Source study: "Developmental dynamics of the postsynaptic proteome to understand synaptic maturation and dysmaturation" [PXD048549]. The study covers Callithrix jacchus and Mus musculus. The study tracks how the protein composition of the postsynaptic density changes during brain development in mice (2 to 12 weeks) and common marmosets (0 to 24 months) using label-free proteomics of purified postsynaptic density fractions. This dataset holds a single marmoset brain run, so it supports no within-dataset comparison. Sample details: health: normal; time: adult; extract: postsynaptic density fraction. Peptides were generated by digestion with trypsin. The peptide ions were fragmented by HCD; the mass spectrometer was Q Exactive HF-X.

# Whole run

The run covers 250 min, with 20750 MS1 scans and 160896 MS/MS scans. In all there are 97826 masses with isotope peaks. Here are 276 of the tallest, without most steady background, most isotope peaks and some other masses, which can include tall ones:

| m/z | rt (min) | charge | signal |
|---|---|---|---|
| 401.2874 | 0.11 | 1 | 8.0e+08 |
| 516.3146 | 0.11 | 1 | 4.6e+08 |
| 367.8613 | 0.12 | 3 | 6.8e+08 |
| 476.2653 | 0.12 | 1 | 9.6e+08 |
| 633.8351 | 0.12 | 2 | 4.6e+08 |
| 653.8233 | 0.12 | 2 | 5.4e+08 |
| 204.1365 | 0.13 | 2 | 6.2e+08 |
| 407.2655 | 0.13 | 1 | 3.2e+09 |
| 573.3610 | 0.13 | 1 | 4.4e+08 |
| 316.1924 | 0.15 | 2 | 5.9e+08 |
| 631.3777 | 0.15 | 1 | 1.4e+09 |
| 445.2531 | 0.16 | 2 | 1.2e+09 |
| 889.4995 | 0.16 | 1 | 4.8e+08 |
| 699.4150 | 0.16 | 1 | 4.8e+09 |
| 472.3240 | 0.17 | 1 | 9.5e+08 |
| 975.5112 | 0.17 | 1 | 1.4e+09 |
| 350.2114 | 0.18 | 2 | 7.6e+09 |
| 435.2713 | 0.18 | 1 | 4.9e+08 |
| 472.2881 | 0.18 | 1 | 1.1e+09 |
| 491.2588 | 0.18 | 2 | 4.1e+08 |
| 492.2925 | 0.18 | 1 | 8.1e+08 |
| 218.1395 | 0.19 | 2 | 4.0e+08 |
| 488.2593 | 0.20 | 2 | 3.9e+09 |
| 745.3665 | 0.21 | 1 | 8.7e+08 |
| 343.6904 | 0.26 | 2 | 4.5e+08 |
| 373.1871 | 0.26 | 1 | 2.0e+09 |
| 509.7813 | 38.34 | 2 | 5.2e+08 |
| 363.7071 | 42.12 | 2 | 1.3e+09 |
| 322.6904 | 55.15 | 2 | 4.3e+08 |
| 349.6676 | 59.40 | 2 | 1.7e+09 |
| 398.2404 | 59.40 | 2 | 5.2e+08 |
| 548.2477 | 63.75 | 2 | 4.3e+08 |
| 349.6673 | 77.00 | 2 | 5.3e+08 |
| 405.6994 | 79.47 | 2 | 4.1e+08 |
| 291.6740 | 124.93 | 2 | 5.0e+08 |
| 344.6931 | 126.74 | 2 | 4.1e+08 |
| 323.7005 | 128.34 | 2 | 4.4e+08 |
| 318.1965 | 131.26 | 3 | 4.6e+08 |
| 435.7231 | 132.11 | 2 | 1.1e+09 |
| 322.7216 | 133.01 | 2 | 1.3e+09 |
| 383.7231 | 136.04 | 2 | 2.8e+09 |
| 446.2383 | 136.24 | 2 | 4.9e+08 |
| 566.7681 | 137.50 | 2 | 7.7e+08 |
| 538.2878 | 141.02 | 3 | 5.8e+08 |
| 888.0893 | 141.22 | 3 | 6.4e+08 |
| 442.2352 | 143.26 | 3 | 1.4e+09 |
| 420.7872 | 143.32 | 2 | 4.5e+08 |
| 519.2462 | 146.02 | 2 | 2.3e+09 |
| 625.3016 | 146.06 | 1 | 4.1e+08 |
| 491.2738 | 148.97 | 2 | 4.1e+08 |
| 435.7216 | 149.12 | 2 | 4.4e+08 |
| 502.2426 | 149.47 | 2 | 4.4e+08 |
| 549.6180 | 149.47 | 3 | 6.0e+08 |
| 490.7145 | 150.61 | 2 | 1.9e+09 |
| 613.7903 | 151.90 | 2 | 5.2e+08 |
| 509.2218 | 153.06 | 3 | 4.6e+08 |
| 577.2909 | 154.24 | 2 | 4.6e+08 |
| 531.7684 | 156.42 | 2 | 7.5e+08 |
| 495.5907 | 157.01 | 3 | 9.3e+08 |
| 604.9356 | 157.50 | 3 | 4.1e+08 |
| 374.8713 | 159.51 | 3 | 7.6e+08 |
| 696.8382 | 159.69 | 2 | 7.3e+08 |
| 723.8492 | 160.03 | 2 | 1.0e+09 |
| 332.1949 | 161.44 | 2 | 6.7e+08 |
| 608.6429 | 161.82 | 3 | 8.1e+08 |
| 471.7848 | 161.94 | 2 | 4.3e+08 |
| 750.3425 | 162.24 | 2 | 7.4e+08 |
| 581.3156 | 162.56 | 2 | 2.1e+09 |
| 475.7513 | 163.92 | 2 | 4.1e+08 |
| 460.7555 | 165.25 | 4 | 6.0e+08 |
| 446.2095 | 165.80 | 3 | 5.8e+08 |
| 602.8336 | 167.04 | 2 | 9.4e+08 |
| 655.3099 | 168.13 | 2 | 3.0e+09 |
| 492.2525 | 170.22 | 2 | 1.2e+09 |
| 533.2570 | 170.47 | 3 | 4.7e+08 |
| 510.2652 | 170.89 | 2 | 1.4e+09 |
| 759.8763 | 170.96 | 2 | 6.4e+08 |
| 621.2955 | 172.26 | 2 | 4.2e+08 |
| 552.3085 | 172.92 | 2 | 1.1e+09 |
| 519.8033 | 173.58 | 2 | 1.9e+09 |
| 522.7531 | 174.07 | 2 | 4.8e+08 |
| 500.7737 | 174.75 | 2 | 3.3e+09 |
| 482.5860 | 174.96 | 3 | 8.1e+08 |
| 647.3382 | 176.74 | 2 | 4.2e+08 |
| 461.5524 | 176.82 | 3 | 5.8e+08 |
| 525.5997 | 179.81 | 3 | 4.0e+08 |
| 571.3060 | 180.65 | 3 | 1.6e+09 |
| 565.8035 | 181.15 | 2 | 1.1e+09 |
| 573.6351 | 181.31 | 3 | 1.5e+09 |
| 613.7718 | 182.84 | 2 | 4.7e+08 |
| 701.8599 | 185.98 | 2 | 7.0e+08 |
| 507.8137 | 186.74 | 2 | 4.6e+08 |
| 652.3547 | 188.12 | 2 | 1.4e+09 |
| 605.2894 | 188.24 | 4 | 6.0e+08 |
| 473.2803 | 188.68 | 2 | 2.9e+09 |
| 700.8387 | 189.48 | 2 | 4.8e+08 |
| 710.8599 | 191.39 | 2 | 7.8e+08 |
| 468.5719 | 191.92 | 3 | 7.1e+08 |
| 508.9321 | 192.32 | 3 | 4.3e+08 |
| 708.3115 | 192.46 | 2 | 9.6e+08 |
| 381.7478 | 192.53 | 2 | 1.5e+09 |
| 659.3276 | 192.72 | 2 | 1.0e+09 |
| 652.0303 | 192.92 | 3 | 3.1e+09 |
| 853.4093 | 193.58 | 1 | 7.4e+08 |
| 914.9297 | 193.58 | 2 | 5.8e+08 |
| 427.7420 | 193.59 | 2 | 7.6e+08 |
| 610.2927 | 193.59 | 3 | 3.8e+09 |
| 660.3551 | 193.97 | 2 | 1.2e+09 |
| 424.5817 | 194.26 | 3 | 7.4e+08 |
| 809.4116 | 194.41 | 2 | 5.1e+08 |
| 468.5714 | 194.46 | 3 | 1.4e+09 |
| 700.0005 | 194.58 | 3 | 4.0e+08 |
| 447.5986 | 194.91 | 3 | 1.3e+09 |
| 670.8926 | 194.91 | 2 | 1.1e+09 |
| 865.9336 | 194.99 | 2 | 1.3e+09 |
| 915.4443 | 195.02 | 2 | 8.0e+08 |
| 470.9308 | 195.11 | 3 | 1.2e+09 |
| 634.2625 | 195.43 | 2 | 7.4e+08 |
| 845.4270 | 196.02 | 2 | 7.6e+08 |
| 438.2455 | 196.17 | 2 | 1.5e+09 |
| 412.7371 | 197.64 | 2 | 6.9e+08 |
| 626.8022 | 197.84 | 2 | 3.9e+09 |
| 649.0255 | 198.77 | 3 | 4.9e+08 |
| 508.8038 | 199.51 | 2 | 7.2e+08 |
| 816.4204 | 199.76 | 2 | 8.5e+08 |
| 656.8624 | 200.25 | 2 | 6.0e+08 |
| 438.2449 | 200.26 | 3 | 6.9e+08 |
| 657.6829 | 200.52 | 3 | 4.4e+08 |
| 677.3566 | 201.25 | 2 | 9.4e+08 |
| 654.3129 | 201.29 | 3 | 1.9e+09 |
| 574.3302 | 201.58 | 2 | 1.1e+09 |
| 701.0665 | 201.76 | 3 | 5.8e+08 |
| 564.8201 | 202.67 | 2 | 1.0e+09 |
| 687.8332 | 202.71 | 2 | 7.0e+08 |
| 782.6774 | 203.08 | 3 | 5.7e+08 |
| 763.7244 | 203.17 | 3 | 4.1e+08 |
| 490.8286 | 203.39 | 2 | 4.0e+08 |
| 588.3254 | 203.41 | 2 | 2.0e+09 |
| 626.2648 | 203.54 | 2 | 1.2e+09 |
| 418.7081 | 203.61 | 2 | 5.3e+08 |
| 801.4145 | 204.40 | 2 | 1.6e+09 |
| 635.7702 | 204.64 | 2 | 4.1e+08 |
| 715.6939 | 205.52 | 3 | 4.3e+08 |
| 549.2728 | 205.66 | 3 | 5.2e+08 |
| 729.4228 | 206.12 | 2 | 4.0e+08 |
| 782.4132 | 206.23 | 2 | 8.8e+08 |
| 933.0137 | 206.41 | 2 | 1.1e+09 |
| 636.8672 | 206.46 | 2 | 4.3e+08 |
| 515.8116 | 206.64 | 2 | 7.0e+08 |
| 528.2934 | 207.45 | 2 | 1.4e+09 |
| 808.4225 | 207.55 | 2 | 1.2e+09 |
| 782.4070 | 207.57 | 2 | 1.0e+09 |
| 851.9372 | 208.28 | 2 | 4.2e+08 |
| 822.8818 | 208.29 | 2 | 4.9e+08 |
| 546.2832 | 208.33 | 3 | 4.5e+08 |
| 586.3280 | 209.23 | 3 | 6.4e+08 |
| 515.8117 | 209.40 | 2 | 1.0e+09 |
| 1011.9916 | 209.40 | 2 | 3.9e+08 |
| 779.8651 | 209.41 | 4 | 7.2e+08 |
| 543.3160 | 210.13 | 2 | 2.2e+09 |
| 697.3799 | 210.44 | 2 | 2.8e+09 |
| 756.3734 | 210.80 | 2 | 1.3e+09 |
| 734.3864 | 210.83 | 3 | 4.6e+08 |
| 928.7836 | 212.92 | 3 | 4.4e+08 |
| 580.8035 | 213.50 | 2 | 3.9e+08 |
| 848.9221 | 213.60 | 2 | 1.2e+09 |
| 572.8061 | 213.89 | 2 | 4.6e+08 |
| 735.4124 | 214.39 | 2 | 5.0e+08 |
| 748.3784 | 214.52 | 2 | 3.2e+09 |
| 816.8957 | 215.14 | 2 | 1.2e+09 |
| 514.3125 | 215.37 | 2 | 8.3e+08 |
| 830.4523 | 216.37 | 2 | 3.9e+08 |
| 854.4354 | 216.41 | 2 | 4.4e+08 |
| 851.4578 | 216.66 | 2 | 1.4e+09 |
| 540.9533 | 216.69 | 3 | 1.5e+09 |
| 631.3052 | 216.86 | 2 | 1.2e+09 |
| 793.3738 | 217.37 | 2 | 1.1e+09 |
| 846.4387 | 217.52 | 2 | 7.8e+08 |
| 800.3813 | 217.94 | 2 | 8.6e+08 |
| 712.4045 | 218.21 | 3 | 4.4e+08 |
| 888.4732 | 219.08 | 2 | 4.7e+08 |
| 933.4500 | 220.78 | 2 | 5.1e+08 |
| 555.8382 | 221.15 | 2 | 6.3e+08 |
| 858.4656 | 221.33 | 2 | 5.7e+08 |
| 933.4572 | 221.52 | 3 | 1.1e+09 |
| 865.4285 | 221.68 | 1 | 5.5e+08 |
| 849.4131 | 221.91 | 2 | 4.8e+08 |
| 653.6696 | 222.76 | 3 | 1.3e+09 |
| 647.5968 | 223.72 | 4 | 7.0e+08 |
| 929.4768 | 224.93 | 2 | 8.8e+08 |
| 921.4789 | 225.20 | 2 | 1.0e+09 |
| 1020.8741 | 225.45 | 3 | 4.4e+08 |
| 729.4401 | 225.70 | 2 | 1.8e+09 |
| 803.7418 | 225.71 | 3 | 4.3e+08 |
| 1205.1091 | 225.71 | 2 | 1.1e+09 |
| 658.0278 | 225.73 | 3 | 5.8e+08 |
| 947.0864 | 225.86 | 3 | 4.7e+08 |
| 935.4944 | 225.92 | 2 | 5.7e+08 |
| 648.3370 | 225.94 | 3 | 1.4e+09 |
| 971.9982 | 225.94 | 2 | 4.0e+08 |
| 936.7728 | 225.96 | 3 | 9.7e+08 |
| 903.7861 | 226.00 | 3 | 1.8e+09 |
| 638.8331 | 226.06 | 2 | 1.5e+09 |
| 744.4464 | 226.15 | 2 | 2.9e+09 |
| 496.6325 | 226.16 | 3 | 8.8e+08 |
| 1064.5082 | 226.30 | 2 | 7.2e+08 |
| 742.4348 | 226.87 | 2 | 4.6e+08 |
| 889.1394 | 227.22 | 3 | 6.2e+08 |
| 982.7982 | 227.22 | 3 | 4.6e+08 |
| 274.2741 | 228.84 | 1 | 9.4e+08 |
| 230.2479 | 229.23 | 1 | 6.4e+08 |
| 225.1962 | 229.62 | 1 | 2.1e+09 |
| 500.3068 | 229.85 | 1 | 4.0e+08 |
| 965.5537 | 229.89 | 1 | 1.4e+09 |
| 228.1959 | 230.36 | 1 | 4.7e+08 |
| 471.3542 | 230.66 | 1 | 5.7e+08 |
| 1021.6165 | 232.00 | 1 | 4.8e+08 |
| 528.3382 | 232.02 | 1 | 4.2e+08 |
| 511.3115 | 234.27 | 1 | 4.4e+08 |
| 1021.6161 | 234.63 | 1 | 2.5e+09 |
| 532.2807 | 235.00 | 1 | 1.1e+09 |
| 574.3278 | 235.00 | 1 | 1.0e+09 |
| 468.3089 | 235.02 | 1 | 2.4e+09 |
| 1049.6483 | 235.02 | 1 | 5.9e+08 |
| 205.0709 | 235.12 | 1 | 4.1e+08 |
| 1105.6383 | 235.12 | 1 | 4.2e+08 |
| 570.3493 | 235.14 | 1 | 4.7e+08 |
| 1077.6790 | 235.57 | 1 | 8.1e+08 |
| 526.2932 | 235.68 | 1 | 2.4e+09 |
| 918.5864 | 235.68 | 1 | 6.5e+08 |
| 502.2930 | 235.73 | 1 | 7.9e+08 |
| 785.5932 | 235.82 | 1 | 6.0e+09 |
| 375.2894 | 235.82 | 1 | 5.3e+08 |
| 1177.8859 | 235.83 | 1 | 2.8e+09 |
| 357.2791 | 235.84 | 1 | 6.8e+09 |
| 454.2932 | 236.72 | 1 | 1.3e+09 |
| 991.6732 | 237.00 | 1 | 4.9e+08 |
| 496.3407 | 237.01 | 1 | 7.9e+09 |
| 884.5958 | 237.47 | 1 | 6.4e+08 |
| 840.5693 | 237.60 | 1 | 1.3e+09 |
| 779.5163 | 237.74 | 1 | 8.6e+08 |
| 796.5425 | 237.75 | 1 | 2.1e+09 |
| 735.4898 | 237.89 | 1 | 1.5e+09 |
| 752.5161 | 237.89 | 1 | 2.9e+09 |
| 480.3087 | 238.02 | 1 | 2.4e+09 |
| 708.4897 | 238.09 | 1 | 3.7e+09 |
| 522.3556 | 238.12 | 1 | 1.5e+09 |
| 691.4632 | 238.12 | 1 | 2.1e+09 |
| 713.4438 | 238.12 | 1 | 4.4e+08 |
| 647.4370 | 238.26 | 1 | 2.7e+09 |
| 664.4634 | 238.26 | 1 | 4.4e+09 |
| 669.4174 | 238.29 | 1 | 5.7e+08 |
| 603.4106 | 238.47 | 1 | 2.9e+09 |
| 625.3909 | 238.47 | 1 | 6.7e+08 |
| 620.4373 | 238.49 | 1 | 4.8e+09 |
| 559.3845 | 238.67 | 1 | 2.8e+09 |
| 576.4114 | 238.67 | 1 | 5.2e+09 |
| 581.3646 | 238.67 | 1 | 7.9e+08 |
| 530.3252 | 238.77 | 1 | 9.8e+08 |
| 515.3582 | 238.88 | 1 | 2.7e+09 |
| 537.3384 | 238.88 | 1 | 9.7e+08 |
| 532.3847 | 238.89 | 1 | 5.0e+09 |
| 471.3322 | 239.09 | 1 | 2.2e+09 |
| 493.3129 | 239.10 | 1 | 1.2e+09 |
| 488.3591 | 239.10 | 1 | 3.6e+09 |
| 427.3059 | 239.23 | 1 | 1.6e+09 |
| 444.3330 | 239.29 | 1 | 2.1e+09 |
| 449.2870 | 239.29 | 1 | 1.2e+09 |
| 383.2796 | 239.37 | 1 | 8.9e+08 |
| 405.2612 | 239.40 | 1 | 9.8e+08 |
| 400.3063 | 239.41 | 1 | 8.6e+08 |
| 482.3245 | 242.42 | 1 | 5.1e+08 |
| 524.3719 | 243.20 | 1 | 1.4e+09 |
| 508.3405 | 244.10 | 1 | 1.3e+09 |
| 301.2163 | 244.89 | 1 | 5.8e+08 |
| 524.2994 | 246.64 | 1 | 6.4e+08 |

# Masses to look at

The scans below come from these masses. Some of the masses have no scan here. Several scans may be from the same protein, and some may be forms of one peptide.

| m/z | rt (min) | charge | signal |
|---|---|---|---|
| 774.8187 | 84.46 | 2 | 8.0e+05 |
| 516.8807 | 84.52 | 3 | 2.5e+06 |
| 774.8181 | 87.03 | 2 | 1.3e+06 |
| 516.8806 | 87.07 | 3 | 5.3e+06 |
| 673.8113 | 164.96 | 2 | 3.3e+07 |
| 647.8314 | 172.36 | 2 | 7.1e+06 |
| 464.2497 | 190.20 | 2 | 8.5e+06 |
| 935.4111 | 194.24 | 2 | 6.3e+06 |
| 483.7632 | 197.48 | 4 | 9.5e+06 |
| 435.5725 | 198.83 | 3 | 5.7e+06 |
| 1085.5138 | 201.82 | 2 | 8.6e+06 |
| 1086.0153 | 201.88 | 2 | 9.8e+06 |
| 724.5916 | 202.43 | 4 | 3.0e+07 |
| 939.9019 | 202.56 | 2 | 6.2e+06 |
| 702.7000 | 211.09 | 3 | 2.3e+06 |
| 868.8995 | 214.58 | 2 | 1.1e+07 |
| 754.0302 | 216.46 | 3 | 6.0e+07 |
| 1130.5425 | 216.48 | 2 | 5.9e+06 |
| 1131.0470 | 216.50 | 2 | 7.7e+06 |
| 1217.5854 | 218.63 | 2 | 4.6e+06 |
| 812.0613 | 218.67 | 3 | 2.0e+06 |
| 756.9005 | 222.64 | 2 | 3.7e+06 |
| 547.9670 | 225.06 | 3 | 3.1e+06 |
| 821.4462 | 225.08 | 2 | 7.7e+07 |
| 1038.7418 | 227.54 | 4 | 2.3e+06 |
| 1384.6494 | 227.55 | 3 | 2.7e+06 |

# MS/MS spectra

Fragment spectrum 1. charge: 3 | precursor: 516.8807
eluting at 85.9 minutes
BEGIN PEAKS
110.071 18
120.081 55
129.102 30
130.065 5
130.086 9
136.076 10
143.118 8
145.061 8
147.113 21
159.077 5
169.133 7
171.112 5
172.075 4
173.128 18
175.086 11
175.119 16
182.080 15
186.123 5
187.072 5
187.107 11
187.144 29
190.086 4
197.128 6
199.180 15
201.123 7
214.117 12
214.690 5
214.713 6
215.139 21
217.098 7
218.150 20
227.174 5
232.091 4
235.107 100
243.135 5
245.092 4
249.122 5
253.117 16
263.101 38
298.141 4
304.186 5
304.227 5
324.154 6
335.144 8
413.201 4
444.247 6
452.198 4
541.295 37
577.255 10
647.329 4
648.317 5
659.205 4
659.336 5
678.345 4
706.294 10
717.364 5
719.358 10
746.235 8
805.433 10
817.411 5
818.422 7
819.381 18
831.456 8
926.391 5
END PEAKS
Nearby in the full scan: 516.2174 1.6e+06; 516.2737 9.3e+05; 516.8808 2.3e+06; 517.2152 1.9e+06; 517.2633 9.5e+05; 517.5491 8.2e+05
Peak labels: 110.071: immonium H; 120.081: immonium F; 129.102: y1-H2O; 130.086: y1-NH3; 145.061: internal SG; 147.113: y1; 201.123: y2-NH3; 218.150: y2; 232.091: internal SGS; 235.107: a2; 245.092: b2-H2O; 263.101: b2; 298.141: internal PEA; 324.154: internal PPE; 444.247: y4; 541.295: y5; 678.345: y6; 926.391: y8
Candidate: DFSGSESC[Carboxymethyl]HPPEAK (prob. 99%)

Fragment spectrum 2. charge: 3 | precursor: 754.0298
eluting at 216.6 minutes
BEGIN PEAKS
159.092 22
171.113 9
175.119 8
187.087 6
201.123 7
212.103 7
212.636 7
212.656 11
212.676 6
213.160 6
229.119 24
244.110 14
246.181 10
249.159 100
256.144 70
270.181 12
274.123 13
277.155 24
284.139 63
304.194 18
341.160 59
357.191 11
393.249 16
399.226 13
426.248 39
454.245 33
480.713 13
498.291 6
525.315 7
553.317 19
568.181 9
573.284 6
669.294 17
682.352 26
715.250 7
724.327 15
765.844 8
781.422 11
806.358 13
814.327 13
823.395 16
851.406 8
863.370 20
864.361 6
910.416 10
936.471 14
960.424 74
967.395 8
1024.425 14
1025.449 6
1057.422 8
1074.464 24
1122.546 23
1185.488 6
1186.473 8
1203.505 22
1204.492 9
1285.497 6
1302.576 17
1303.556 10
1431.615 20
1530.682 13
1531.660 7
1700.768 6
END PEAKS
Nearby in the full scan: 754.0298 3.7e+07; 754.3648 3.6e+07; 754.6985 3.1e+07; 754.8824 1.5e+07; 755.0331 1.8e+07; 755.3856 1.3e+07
Peak labels: 159.092: immonium W; 246.181: y2; 249.159: a2; 270.181: internal GIV; 277.155: b2; 341.160: internal PWG; 357.191: internal WGI; 393.249: y3; 399.226: internal GIVE; 454.245: internal PWGI; 480.713: y8²⁺; 568.181: internal PGHC[Carboxymethyl]D; 669.294: y5; 682.352: internal PWGIVE; 715.250: internal PGHC[Carboxymethyl]DF; 765.844: y13²⁺; 806.358: y6; 863.370: y7; 960.424: y8; 1074.464: y9; 1185.488: y10-H2O; 1186.473: y10-NH3; 1203.505: y10; 1302.576: y11; 1431.615: y12; 1530.682: y13; 1700.768: y15
Candidate: LYPWGIVEVENPGHC[Carboxymethyl]DFVK (prob. 99%)
Another precursor seems to contribute: AAMIWIVGEYAER (2+, m/z 754.88): 175.119: y1; 274.123: b3; 573.284: b5; 724.327: y6; 823.395: y7; 936.471: y8

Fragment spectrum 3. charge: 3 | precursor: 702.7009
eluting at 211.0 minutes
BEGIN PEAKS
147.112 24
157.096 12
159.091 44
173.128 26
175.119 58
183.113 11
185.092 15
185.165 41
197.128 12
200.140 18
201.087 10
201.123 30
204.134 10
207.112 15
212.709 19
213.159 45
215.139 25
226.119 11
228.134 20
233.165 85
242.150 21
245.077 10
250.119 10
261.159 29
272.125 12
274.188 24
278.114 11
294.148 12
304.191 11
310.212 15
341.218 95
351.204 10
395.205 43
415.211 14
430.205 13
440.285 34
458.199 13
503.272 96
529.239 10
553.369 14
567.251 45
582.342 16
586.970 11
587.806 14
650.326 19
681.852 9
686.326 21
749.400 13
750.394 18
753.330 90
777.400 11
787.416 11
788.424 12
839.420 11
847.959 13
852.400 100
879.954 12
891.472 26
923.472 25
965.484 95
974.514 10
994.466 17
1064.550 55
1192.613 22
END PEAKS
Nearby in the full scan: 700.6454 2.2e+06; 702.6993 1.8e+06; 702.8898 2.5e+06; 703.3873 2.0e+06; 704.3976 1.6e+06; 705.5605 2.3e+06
Peak labels: 147.112: y1; 233.165: a2; 261.159: b2; 294.148: y2; 586.970: y15³⁺; 847.959: y15-CH4SO²⁺; 879.954: y15²⁺; 891.472: y16-CH4SO²⁺; 923.472: y16²⁺; 1192.613: b11-NH3
Candidate: FISPFGHGLRPLDVEFM[Oxidation]K (prob. 25%)

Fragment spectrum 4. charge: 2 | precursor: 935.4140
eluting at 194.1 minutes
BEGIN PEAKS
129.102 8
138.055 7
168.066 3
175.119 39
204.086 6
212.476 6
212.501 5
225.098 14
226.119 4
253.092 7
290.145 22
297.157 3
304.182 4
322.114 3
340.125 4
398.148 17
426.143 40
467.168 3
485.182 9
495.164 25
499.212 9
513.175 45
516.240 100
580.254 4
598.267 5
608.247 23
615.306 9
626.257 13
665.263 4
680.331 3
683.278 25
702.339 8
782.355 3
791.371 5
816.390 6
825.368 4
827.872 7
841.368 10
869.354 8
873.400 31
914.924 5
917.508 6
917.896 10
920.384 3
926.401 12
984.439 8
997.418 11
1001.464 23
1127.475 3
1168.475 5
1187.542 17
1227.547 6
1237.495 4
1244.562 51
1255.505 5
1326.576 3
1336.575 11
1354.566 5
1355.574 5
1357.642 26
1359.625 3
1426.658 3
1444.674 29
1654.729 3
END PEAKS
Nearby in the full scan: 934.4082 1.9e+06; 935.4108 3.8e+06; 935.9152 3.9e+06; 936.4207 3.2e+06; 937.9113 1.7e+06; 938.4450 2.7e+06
Peak labels: 175.119: y1; 225.098: internal HS; 253.092: internal DH; 290.145: y2; 322.114: internal DHS-H2O; 340.125: internal DHS; 398.148: a3; 426.143: b3; 485.182: a4; 495.164: b4-H2O; 499.212: b8²⁺; 513.175: b4; 516.240: y4; 598.267: a5; 608.247: b5-H2O; 615.306: y5; 626.257: b5; 665.263: b6-H2O; 683.278: b6; 702.339: y6; 791.371: y14²⁺; 816.390: y7; 841.368: a7; 869.354: b7; 873.400: y8; 926.401: p-H2O²⁺; 984.439: y9-NH3; 997.418: b8; 1001.464: y9; 1168.475: b10; 1187.542: y10; 1237.495: b11-H2O; 1244.562: y11; 1255.505: b11; 1326.576: a12; 1336.575: b12-H2O; 1354.566: b12; 1355.574: b12 isotope; 1357.642: y12; 1426.658: y13-H2O; 1444.674: y13
Candidate: [Acetyl]-MDHSLGWQGNSVPEDR (prob. 99%)

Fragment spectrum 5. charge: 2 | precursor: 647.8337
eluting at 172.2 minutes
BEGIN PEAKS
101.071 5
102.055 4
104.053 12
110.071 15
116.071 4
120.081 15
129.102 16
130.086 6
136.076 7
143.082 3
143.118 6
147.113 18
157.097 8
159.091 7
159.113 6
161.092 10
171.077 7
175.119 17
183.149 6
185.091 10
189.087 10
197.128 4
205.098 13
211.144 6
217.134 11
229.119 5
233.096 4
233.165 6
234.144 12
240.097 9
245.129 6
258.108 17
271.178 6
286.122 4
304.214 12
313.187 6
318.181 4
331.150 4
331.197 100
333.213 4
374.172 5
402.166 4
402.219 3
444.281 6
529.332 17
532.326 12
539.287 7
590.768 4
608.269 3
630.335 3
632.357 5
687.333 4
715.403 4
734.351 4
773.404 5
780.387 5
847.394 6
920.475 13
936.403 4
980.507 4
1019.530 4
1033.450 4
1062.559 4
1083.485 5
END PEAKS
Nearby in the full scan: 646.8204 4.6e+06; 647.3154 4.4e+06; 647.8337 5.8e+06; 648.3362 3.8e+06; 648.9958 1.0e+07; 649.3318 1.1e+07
Peak labels: 102.055: immonium E; 120.081: immonium F; 129.102: y1-H2O; 130.086: y1-NH3; 147.113: y1; 161.092: a2; 171.077: b2-H2O; 189.087: b2; 234.144: y2; 258.108: b3-H2O; 333.213: y3; 529.332: y5; 773.404: y7; 920.475: y8; 1019.530: y9
Candidate: TSSVFEDPVVSK (prob. 90%)

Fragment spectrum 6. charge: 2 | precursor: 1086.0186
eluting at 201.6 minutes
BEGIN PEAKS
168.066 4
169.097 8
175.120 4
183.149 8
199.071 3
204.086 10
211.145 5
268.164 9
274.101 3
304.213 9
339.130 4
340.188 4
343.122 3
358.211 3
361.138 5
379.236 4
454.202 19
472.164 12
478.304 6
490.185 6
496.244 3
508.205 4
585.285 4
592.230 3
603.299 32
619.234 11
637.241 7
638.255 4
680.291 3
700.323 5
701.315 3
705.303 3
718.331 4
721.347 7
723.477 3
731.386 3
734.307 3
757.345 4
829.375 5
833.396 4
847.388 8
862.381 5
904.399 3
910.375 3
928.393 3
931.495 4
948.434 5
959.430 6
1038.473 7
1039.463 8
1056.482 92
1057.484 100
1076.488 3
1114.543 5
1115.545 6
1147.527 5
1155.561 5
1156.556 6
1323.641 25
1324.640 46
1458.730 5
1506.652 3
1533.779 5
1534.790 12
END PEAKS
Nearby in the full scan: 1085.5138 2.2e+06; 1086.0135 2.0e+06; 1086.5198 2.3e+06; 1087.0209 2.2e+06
Peak labels: 169.097: internal PA; 183.149: internal PI-CO; 199.071: b2-H2O; 211.145: internal PI; 268.164: internal PAV; 274.101: b3; 358.211: internal FPI; 361.138: internal SGTD; 379.236: internal PIPA; 472.164: b5-H2O; 478.304: internal PIPAV; 490.185: b5; 585.285: y5-H2O; 603.299: y5; 619.234: b6-H2O; 637.241: b6; 700.323: y6-H2O; 718.331: y6; 734.307: b7; 829.375: b8-H2O; 847.388: b8; 862.381: y8; 959.430: y9; 1038.473: y10-H2O; 1039.463: y10-NH3; 1056.482: y10; 1057.484: y10 isotope; 1076.488: p-H2O²⁺; 1114.543: b11; 1115.545: b11 isotope; 1155.561: y11; 1156.556: y11 isotope; 1323.641: y13; 1324.640: y13 isotope; 1533.779: y15; 1534.790: y15 isotope
Candidate: ESGTDFPIPAVPPGSDPETEK selected as M+1 (prob. 99%)

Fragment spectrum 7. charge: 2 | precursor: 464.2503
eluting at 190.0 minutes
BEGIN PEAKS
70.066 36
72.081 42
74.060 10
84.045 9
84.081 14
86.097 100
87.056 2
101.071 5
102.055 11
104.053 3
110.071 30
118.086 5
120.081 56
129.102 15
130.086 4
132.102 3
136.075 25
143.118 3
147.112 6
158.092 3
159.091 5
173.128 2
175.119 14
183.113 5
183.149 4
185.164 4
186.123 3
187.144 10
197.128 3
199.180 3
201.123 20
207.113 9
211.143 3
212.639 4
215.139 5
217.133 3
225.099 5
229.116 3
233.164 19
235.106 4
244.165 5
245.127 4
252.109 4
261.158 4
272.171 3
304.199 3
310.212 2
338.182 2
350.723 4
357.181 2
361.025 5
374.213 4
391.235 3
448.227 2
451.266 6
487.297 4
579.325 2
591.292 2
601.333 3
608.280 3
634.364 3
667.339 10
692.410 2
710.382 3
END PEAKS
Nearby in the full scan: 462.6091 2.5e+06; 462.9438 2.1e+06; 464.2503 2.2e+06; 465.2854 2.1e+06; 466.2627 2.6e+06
Peak labels: nothing assigned
Candidate: no peptide assigned

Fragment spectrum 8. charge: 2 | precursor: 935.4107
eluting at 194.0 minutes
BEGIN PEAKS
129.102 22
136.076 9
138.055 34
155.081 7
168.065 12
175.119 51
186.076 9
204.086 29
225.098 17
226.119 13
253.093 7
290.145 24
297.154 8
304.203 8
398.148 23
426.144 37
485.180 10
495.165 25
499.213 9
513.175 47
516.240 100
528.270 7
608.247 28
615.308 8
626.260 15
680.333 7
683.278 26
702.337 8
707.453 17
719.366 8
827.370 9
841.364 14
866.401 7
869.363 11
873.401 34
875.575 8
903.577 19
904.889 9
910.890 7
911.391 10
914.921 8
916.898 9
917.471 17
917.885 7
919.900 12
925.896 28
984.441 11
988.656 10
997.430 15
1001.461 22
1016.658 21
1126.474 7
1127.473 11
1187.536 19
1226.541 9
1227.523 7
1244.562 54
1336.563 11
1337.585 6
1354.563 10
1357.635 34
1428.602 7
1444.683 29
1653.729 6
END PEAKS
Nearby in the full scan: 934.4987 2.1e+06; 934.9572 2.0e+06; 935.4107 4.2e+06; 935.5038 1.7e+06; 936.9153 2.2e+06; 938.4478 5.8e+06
The same precursor as scan 4 and at about the same time. Shared peaks include scan 4's y5, y6, y8, y9, y10, y11, y12 and y13.
Peak labels: 175.119: y1; 225.098: internal HS; 253.093: internal DH; 290.145: y2; 398.148: a3; 426.144: b3; 485.180: a4; 495.165: b4-H2O; 499.213: b8²⁺; 513.175: b4; 516.240: y4; 608.247: b5-H2O; 615.308: y5; 626.260: b5; 683.278: b6; 702.337: y6; 841.364: a7; 869.363: b7; 873.401: y8; 984.441: y9-NH3; 997.430: b8; 1001.461: y9; 1187.536: y10; 1226.541: y11-H2O; 1227.523: y11-NH3; 1244.562: y11; 1336.563: b12-H2O; 1354.563: b12; 1357.635: y12; 1444.683: y13
Candidate: [Acetyl]-MDHSLGWQGNSVPEDR (prob. 99%)

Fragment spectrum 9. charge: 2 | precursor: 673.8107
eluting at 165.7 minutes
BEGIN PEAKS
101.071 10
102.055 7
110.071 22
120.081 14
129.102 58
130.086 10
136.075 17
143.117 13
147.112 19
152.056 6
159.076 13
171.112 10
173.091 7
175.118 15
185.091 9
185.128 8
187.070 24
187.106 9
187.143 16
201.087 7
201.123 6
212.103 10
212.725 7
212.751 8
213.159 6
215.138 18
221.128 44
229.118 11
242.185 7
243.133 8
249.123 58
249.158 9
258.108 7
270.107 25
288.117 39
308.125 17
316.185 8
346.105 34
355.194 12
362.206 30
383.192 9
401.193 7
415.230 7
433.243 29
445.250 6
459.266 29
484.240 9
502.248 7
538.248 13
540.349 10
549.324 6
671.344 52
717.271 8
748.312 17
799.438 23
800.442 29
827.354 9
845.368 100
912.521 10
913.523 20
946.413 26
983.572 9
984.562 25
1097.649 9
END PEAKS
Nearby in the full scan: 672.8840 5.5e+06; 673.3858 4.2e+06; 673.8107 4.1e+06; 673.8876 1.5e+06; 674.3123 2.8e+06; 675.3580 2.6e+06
Peak labels: 102.055: immonium E; 129.102: y1-H2O; 130.086: y1-NH3; 147.112: y1; 159.076: a2; 187.070: b2; 270.107: b3-H2O; 288.117: b3; 308.125: y2; 316.185: internal TLT; 383.192: b4-H2O; 484.240: b5-H2O; 502.248: b5; 538.248: internal PPEVD; 748.312: y6; 827.354: y7-H2O; 845.368: y7; 946.413: y8
Candidate: ADTLTPPEVDC[Carboxymethyl]K (prob. 99%)

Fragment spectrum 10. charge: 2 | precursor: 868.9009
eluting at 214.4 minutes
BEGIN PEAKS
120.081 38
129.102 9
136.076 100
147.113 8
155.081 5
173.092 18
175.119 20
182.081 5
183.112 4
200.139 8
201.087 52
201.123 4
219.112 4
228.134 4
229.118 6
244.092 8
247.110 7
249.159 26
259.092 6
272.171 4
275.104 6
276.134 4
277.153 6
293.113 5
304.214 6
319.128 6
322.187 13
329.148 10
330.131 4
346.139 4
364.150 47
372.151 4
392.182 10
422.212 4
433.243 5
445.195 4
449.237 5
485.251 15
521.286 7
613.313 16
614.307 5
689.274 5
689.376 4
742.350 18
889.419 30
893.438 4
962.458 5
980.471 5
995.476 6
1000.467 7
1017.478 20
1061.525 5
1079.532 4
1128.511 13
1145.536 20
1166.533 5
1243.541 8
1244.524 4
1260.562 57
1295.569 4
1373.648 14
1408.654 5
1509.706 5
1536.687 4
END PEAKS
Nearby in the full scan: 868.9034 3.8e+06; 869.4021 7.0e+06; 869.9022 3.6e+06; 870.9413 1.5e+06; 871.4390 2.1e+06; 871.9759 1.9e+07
Peak labels: 120.081: immonium F; 136.076: immonium Y; 173.092: a2; 175.119: y1; 201.087: b2; 201.123: internal ID-CO; 229.118: internal ID; 244.092: internal DQ; 249.159: internal YI-CO; 275.104: internal EY-H2O; 276.134: internal QF; 277.153: internal YI; 293.113: internal EY; 322.187: y2; 346.139: b3-H2O; 364.150: b3; 372.151: internal DQQ; 392.182: internal YID; 485.251: y3; 613.313: y4; 742.350: y5; 889.419: y6; 1017.478: y7; 1128.511: y8-NH3; 1145.536: y8; 1243.541: y9-NH3; 1260.562: y9; 1373.648: y10
Candidate: AEYIDQQFEQYFR (prob. 99%)

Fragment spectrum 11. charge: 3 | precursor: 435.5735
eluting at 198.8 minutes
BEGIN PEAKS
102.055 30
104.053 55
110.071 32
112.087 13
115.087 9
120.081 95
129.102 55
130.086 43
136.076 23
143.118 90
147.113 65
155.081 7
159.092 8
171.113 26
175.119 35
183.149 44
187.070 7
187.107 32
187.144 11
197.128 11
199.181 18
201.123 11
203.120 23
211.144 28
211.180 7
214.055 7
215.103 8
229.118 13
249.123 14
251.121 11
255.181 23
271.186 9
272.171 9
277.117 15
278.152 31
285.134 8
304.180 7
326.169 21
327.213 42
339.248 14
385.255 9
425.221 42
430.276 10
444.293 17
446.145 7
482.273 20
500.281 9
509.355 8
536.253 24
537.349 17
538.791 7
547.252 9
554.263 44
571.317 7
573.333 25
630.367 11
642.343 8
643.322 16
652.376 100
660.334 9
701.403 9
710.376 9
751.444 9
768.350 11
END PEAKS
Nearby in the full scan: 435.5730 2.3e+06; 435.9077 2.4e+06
Peak labels: 102.055: immonium E; 104.053: immonium M; 112.087: immonium R-NH3; 120.081: immonium F; 129.102: y1-H2O; 130.086: y1-NH3; 143.118: a2; 147.113: y1; 171.113: b2; 183.149: internal PL-CO; 187.107: internal DV-CO; 201.123: internal LD-CO; 211.144: internal PL; 215.103: internal DV; 229.118: internal LD; 249.123: internal EF-CO; 277.117: internal EF; 278.152: y2; 326.169: internal PLD; 327.213: b3; 425.221: y3; 482.273: internal RPLD; 509.355: a5; 536.253: y4-H2O; 537.349: b5; 554.263: y4; 652.376: b6; 751.444: b7; 768.350: y6
Candidate: GLRPLDVEFMK (prob. 99%)

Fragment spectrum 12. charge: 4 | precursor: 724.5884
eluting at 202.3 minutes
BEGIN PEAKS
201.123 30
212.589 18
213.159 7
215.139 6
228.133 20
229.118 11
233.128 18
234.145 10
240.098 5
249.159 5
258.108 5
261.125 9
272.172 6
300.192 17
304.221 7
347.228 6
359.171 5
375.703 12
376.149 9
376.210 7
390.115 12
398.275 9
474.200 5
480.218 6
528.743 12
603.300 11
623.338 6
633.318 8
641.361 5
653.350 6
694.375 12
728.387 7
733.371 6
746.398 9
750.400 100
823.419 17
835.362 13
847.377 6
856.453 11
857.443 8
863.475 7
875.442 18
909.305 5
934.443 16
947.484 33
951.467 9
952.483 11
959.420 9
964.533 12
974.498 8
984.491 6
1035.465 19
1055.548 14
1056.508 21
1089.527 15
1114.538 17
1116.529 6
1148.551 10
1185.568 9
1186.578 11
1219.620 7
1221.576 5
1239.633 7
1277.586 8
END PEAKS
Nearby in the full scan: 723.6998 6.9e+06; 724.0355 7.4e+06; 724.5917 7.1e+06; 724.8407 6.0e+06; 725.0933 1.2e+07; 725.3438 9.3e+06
Peak labels: 201.123: a2; 229.118: b2; 375.703: y6²⁺; 653.350: y5; 733.371: y6-NH3; 750.400: y6; 863.475: y7; 964.533: y8
Candidate: LDPC[Carboxymethyl]DSSEDDKEYVGFATLPNQVHR selected as M+2 (prob. 60%)

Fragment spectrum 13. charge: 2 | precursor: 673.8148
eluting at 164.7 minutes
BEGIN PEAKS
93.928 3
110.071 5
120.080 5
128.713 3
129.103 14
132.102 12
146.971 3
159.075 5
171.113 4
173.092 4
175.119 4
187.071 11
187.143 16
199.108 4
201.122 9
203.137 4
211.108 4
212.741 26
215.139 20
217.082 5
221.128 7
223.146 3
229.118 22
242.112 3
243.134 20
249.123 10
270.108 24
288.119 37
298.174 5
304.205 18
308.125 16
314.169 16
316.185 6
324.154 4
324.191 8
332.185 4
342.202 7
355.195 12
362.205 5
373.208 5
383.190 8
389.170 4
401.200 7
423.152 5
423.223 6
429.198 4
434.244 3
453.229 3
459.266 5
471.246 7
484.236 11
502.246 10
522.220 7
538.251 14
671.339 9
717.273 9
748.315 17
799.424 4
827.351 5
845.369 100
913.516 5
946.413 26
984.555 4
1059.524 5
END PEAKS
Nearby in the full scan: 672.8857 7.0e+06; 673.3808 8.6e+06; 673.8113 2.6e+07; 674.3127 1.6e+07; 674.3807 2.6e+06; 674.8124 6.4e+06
Same precursor as scan 9. The peaks in common include that scan's b2, b3, b5, y2, y6, y7 and y8.
Peak labels: 129.103: y1-H2O; 159.075: a2; 171.113: internal TP-CO; 187.071: b2; 187.143: internal TL-CO; 199.108: internal TP; 201.122: internal EV-CO; 211.108: internal EV-H2O; 215.139: internal TL; 217.082: internal DT; 229.118: internal EV; 270.108: b3-H2O; 288.119: b3; 298.174: internal TLT-H2O; 308.125: y2; 316.185: internal TLT; 324.154: internal PPE; 373.208: a4; 383.190: b4-H2O; 401.200: b4; 423.152: y3; 423.223: internal PPEV; 484.236: b5-H2O; 502.246: b5; 522.220: y4; 538.251: internal PPEVD; 748.315: y6; 827.351: y7-H2O; 845.369: y7; 946.413: y8
Candidate: ADTLTPPEVDC[Carboxymethyl]K (prob. 90%)

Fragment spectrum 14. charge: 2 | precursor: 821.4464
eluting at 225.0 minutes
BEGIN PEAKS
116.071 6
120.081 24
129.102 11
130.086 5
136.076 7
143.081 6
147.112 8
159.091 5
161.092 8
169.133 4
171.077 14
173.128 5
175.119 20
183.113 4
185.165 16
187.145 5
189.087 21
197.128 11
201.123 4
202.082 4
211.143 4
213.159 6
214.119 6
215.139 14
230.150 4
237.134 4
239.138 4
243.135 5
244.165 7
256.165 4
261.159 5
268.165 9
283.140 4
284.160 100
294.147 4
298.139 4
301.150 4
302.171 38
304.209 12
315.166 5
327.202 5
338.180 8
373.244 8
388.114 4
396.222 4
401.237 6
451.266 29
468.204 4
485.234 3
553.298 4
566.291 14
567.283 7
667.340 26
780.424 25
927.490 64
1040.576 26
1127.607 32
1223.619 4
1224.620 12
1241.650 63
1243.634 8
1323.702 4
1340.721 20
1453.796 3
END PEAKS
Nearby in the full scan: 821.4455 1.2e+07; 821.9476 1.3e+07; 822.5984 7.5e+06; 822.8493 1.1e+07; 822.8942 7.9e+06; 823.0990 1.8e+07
Peak labels: 120.081: immonium F; 136.076: immonium Y; 161.092: a2; 171.077: b2-H2O; 173.128: internal SL-CO; 175.119: y1; 183.113: internal SL-H2O; 185.165: internal LV-CO; 187.145: internal TL-CO; 189.087: b2; 197.128: internal TL-H2O; 201.123: internal SL; 202.082: internal NS; 213.159: internal LV; 214.119: internal VN; 215.139: internal TL; 261.159: internal LF; 283.140: internal VNS-H2O; 284.160: b3-H2O; 301.150: internal VNS; 302.171: b3; 315.166: internal NSL; 327.202: internal LVN; 338.180: y2; 373.244: a4; 401.237: b4; 451.266: y3; 566.291: y4; 667.340: y5; 780.424: y6; 927.490: y7; 1040.576: y8; 1127.607: y9; 1224.620: y10-NH3; 1241.650: y10; 1323.702: y11-NH3; 1340.721: y11; 1453.796: y12
Candidate: STLVNSLFLTDLYR (prob. 99%)

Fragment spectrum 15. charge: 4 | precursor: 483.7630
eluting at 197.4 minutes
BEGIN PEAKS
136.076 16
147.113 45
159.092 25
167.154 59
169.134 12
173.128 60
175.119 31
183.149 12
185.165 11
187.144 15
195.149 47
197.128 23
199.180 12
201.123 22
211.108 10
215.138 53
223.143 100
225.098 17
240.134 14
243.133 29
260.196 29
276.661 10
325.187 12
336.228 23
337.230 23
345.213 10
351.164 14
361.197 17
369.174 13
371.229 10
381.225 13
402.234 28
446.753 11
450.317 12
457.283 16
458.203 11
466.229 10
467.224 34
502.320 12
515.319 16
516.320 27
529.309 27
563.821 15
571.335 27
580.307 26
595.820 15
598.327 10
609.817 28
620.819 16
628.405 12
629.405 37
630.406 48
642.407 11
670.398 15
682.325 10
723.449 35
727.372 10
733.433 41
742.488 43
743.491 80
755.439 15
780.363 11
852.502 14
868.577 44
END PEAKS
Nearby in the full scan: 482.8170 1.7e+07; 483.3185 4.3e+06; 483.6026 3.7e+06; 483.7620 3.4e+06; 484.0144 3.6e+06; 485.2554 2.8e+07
Peak labels: 147.113: y1; 173.128: a2; 201.123: b2; 260.196: y2; 446.753: y8²⁺; 467.224: b4; 580.307: b5; 755.439: y7
Candidate: LSHELLEAFHNQGPVIK (prob. 90%)

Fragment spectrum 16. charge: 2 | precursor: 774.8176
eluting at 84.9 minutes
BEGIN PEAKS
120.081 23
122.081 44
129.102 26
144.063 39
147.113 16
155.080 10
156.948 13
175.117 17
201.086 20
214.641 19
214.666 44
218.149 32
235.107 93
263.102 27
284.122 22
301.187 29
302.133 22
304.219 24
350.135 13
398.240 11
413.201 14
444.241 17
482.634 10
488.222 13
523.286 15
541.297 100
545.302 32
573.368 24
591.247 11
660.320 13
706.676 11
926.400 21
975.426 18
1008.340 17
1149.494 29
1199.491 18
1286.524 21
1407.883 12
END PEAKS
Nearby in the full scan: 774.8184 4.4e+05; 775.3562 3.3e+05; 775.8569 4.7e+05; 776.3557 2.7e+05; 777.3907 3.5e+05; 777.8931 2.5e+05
Same neutral mass as scan 1, in a different charge state. The peaks in common include that scan's b2, y1, y2, y4, y5 and y8.
Peak labels: 120.081: immonium F; 129.102: y1-H2O; 147.113: y1; 201.086: internal EA; 218.149: y2; 235.107: a2; 263.102: b2; 350.135: b3; 444.241: y4; 523.286: y5-H2O; 541.297: y5; 591.247: y11-H2O²⁺; 926.400: y8; 1008.340: b9; 1199.491: y11; 1286.524: y12
Candidate: DFSGSESC[Carboxymethyl]HPPEAK (prob. 99%)

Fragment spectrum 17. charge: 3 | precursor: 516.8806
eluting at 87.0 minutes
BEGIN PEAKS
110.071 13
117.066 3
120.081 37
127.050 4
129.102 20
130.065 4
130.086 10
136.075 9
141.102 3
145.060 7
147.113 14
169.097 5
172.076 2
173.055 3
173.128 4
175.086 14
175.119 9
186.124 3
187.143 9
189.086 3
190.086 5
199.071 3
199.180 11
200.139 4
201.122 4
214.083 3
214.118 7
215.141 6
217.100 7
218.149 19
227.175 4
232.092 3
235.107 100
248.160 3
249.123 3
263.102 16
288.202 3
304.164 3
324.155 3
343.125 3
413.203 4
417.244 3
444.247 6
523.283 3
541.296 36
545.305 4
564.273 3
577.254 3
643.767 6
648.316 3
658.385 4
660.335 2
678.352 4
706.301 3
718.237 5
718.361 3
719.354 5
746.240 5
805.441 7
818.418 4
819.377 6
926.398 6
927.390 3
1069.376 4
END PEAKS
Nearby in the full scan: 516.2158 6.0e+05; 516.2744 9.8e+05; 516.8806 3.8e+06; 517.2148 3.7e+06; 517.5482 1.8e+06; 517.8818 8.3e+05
Same precursor as scan 1. Recurring here: scan 1's b2, y1, y2, y4, y5, y6 and y8.
Peak labels: 110.071: immonium H; 117.066: internal SG-CO; 120.081: immonium F; 127.050: internal SG-H2O; 129.102: y1-H2O; 130.086: y1-NH3; 145.060: internal SG; 147.113: y1; 200.139: y2-H2O; 201.122: y2-NH3; 214.083: internal SGS-H2O; 218.149: y2; 232.092: internal SGS; 235.107: a2; 263.102: b2; 324.155: internal PPE; 444.247: y4; 523.283: y5-H2O; 541.296: y5; 643.767: y12²⁺; 678.352: y6; 926.398: y8
Candidate: DFSGSESC[Carboxymethyl]HPPEAK (prob. 99%)

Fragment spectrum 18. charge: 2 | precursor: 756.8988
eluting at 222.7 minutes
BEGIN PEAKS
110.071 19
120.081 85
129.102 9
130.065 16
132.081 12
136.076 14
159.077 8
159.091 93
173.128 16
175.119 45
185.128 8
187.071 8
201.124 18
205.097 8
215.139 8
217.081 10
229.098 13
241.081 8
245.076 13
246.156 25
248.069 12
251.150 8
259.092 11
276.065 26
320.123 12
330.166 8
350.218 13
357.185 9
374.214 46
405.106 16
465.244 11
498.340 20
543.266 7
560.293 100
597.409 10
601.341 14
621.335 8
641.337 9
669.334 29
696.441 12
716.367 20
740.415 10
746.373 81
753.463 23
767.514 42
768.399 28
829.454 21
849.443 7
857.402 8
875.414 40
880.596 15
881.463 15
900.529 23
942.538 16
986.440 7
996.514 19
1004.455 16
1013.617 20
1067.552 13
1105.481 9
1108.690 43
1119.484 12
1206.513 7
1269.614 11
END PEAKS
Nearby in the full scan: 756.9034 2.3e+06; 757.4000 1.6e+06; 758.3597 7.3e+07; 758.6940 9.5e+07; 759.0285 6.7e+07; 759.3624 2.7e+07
Peak labels: 175.119: y1; 248.069: a2; 276.065: b2; 405.106: b3; 498.340: y4; 597.409: y5; 767.514: y7; 880.596: y8; 1108.690: y10
Candidate: NC[Carboxymethyl]EPMIGLVPILR (prob. 99%)

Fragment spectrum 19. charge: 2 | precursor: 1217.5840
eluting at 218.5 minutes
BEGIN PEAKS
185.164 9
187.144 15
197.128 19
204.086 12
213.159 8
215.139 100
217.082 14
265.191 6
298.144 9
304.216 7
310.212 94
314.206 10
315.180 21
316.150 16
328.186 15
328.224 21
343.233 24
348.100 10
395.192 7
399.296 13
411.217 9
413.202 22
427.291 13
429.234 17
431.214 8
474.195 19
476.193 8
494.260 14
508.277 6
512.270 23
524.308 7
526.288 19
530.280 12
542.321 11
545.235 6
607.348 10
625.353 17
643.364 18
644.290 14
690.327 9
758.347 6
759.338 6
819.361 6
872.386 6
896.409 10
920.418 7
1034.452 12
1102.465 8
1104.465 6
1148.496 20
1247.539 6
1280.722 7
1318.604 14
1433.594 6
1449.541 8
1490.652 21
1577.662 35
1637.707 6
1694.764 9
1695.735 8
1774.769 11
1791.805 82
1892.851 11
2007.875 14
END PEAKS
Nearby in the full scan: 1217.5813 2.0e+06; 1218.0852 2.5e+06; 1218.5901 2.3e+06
Peak labels: 185.164: internal IV-CO; 187.144: a2; 197.128: b2-H2O; 213.159: internal IV; 215.139: b2; 217.082: internal DT; 310.212: b3-H2O; 314.206: internal TIV; 315.180: internal WK; 316.150: internal VDT; 328.186: internal IVD; 328.224: b3; 343.233: y3; 348.100: internal C[Carboxymethyl]W; 399.296: a4; 413.202: internal VDTP; 427.291: b4; 429.234: internal TIVD; 474.195: internal PGFGD; 476.193: internal C[Carboxymethyl]WK; 524.308: b5-H2O; 542.321: b5; 545.235: internal PGFGDA; 625.353: b6-H2O; 643.364: b6; 690.327: y5; 819.361: y6; 896.409: y16²⁺; 920.418: y7; 1034.452: y8; 1148.496: y9; 1318.604: y11; 1490.652: y13; 1637.707: y14; 1694.764: y15; 1774.769: y16-NH3; 1791.805: y16; 1892.851: y17; 2007.875: y18
Candidate: LTIVDTPGFGDAVNNTEC[Carboxymethyl]WKPV (prob. 99%)

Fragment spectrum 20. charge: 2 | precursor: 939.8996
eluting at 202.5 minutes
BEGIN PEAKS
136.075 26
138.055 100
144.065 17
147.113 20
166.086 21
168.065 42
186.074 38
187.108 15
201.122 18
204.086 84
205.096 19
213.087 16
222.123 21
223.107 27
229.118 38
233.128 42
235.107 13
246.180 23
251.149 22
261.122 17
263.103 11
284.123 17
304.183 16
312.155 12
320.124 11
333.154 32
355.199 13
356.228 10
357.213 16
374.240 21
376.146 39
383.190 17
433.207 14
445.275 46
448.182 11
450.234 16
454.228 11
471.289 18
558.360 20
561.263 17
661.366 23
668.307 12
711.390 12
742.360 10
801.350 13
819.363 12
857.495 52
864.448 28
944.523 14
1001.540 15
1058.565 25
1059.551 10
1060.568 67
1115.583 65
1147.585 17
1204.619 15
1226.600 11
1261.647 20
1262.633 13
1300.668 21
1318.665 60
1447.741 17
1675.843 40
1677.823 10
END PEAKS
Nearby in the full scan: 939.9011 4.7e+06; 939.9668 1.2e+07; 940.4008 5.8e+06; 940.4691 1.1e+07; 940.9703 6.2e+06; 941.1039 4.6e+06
Peak labels: 136.075: immonium Y; 166.086: y1; 201.122: a2; 205.096: y2-H2O; 223.107: y2; 229.118: b2
Candidate: LDPYDSSEDDKEYVGF (prob. 55%)

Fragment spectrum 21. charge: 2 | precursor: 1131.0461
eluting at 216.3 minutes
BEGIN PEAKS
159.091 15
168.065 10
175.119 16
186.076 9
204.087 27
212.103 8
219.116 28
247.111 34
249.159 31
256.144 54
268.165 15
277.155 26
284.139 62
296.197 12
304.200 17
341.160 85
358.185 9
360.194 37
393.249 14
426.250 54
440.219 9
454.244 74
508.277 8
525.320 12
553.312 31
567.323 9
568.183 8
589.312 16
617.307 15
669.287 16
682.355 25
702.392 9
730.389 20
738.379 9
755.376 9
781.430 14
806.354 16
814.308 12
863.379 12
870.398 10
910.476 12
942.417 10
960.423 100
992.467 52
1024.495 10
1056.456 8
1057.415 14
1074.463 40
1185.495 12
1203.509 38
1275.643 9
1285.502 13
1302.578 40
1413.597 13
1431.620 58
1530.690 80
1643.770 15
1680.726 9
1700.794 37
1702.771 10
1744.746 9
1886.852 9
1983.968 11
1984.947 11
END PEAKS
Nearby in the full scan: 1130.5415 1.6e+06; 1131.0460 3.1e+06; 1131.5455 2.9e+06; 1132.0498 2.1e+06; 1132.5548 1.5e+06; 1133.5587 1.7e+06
Peak labels: 159.091: immonium W; 212.103: internal NP; 249.159: a2; 256.144: internal PW-CO; 277.155: b2; 284.139: internal PW; 341.160: internal PWG; 393.249: y3; 454.244: internal PWGI; 508.277: y4; 553.312: internal PWGIV; 568.183: internal PGHC[Carboxymethyl]D; 589.312: a5; 617.307: b5; 669.287: y5; 682.355: internal PWGIVE; 702.392: a6; 730.389: b6; 806.354: y6; 863.379: y7; 942.417: y8-H2O; 960.423: y8; 992.467: y17²⁺; 1056.456: y9-H2O; 1074.463: y9; 1185.495: y10-H2O; 1203.509: y10; 1302.578: y11; 1431.620: y12; 1530.690: y13; 1643.770: y14; 1700.794: y15
Candidate: LYPWGIVEVENPGHC[Carboxymethyl]DFVK selected as M+1 (prob. 99%)

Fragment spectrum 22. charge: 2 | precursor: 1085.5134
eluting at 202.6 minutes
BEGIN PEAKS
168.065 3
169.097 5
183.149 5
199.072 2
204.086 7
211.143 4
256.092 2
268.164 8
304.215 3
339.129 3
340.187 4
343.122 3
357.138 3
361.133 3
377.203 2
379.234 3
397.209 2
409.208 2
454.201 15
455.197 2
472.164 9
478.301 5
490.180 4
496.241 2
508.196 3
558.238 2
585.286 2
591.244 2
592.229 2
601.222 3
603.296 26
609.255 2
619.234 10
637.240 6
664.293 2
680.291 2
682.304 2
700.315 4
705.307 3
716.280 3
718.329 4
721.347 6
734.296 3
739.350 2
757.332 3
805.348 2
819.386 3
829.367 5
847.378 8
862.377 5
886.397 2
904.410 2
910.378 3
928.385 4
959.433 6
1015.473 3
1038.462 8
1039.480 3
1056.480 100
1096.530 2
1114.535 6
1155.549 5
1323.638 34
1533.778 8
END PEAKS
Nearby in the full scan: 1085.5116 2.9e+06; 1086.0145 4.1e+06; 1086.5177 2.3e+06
Peak labels: 169.097: internal PA; 183.149: internal PI-CO; 199.072: b2-H2O; 211.143: internal PI; 256.092: b3-H2O; 268.164: internal PAV; 357.138: b4-H2O; 361.133: internal SGTD; 377.203: y3; 379.234: internal PIPA; 472.164: b5-H2O; 478.301: internal PIPAV; 490.180: b5; 585.286: y5-H2O; 603.296: y5; 619.234: b6-H2O; 637.240: b6; 700.315: y6-H2O; 716.280: b7-H2O; 718.329: y6; 734.296: b7; 805.348: y7; 819.386: a8; 829.367: b8-H2O; 847.378: b8; 862.377: y8; 959.433: y9; 1015.473: b10; 1038.462: y10-H2O; 1056.480: y10; 1096.530: b11-H2O; 1114.535: b11; 1155.549: y11; 1323.638: y13; 1533.778: y15
Candidate: ESGTDFPIPAVPPGSDPETEK (prob. 99%)

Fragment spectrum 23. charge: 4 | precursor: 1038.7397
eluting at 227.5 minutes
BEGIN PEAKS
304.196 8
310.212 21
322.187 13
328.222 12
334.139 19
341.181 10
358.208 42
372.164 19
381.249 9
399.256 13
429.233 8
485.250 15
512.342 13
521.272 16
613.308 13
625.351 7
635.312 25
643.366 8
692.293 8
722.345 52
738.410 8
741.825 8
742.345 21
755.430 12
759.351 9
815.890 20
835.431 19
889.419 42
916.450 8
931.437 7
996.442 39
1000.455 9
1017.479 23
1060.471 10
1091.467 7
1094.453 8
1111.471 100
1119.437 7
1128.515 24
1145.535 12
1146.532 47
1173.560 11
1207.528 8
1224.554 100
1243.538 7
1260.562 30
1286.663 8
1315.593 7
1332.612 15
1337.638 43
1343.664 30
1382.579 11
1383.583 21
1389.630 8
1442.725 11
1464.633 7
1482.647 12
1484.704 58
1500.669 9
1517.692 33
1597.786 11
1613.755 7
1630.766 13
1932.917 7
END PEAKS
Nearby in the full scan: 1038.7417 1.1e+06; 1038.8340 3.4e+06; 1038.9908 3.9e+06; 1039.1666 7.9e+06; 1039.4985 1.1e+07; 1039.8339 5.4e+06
Against scan 10, the neutral mass is about 2415.14 Da heavier. Shared peaks include scan 10's y2, y3, y4, y5, y6, y7, y8 and y9.
Peak labels: 310.212: b3-H2O; 322.187: y2; 328.222: b3; 429.233: internal TIVD; 485.250: y3; 613.308: y4; 625.351: b6-H2O; 643.366: b6; 742.345: y5; 889.419: y6; 1000.455: y7-NH3; 1017.479: y7; 1128.515: y8-NH3; 1145.535: y8; 1243.538: y9-NH3; 1260.562: y9; 1286.663: b13; 1597.786: b16-H2O; 1932.917: y15
Candidate: LTIVDTPGFGDAVNNTEC[Carboxymethyl]WKPVAEYIDQQFEQYFR (prob. 90%)
Another precursor seems to contribute: LLTALNEC[Carboxymethyl]TEWGQIFILDC[Carboxymethyl]LSNYNPK (3+, m/z 1038.83): 358.208: y3; 512.342: b5; 521.272: y4; 635.312: y5; 722.345: y6; 755.430: b7; 835.431: y7; 996.442: y8; 1111.471: y9; 1146.532: b10; 1224.554: y10; 1332.612: b11; 1337.638: y11; 1389.630: b12; 1484.704: y12; 1517.692: b13; 1630.766: b14

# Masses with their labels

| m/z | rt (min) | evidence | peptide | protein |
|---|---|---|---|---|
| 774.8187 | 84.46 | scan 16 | DFSGSESC[Carboxymethyl]HPPEAK | Septin-type G domain-containing protein (A0A8I3W2Z4) |
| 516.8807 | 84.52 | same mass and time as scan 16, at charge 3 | DFSGSESC[Carboxymethyl]HPPEAK | Septin-type G domain-containing protein (A0A8I3W2Z4) |
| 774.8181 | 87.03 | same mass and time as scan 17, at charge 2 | DFSGSESC[Carboxymethyl]HPPEAK | Septin-type G domain-containing protein (A0A8I3W2Z4) |
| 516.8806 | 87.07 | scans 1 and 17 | DFSGSESC[Carboxymethyl]HPPEAK | Septin-type G domain-containing protein (A0A8I3W2Z4) |
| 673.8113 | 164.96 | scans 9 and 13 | ADTLTPPEVDC[Carboxymethyl]K | Septin-type G domain-containing protein (A0A8I3W2Z4) |
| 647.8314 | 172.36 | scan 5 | TSSVFEDPVVSK | MRPS7 |
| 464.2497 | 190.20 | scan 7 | no label | - |
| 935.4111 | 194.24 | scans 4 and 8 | [Acetyl]-MDHSLGWQGNSVPEDR | Septin-type G domain-containing protein (A0A8I3W2Z4) |
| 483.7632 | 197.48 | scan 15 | LSHELLEAFHNQGPVIK | MRPS7 |
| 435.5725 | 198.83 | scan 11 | GLRPLDVEFMK | Septin-type G domain-containing protein (A0A8I3W2Z4) |
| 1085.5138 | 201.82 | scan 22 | ESGTDFPIPAVPPGSDPETEK | Septin-type G domain-containing protein (A0A8I3W2Z4) |
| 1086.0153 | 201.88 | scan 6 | ESGTDFPIPAVPPGSDPETEK selected as M+1 | Septin-type G domain-containing protein (A0A8I3W2Z4) |
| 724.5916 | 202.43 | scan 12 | LDPC[Carboxymethyl]DSSEDDKEYVGFATLPNQVHR selected as M+2 (uncertain) | a variant or close relative of Septin-type G domain-containing protein (A0A8I3W2Z4), if the peptide is right |
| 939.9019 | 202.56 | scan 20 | LDPYDSSEDDKEYVGF (uncertain) | Septin-type G domain-containing protein (A0A8I3W2Z4), if the peptide is right |
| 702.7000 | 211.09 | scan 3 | FISPFGHGLRPLDVEFM[Oxidation]K (only a guess) | Septin-type G domain-containing protein (A0A8I3W2Z4), if the peptide is right |
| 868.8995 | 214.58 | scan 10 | AEYIDQQFEQYFR | Septin-type G domain-containing protein (A0A8I3W2Z4) |
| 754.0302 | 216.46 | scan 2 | LYPWGIVEVENPGHC[Carboxymethyl]DFVK | Septin-type G domain-containing protein (A0A8I3W2Z4) |
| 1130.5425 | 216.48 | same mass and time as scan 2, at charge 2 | LYPWGIVEVENPGHC[Carboxymethyl]DFVK | Septin-type G domain-containing protein (A0A8I3W2Z4) |
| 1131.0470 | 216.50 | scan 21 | LYPWGIVEVENPGHC[Carboxymethyl]DFVK selected as M+1 | Septin-type G domain-containing protein (A0A8I3W2Z4) |
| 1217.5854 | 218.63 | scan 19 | LTIVDTPGFGDAVNNTEC[Carboxymethyl]WKPV | Septin-type G domain-containing protein (A0A8I3W2Z4) |
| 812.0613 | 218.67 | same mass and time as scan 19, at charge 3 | LTIVDTPGFGDAVNNTEC[Carboxymethyl]WKPV | Septin-type G domain-containing protein (A0A8I3W2Z4) |
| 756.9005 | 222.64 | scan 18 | NC[Carboxymethyl]EPMIGLVPILR | MRPS7 |
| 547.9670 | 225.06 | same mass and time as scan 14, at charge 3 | STLVNSLFLTDLYR | Septin-type G domain-containing protein (A0A8I3W2Z4) |
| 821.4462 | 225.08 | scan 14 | STLVNSLFLTDLYR | Septin-type G domain-containing protein (A0A8I3W2Z4) |
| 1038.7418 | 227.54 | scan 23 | LTIVDTPGFGDAVNNTEC[Carboxymethyl]WKPVAEYIDQQFEQYFR | Septin-type G domain-containing protein (A0A8I3W2Z4) |
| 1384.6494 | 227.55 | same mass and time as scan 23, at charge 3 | LTIVDTPGFGDAVNNTEC[Carboxymethyl]WKPVAEYIDQQFEQYFR | Septin-type G domain-containing protein (A0A8I3W2Z4) |

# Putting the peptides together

- Scans 1, 2, 4, 6, 8, 9, 10, 11, 13, 14, 16, 17, 19, 21, 22 and 23: 10 peptides of Septin-type G domain-containing protein (LOC100410707, A0A8I3W2Z4). These scans cover residues 1-16, 40-53, 151-164, 197-231, 259-269, 284-295, 357-375 and 424-444 of its 471 residues. Scans 3, 12 and 20 may belong here too.
- Scans 5, 15 and 18: 3 peptides of Small ribosomal subunit protein uS7m (MRPS7, A0A2R8MFL4). These scans cover residues 109-120, 178-190 and 232-248 of its 269 residues.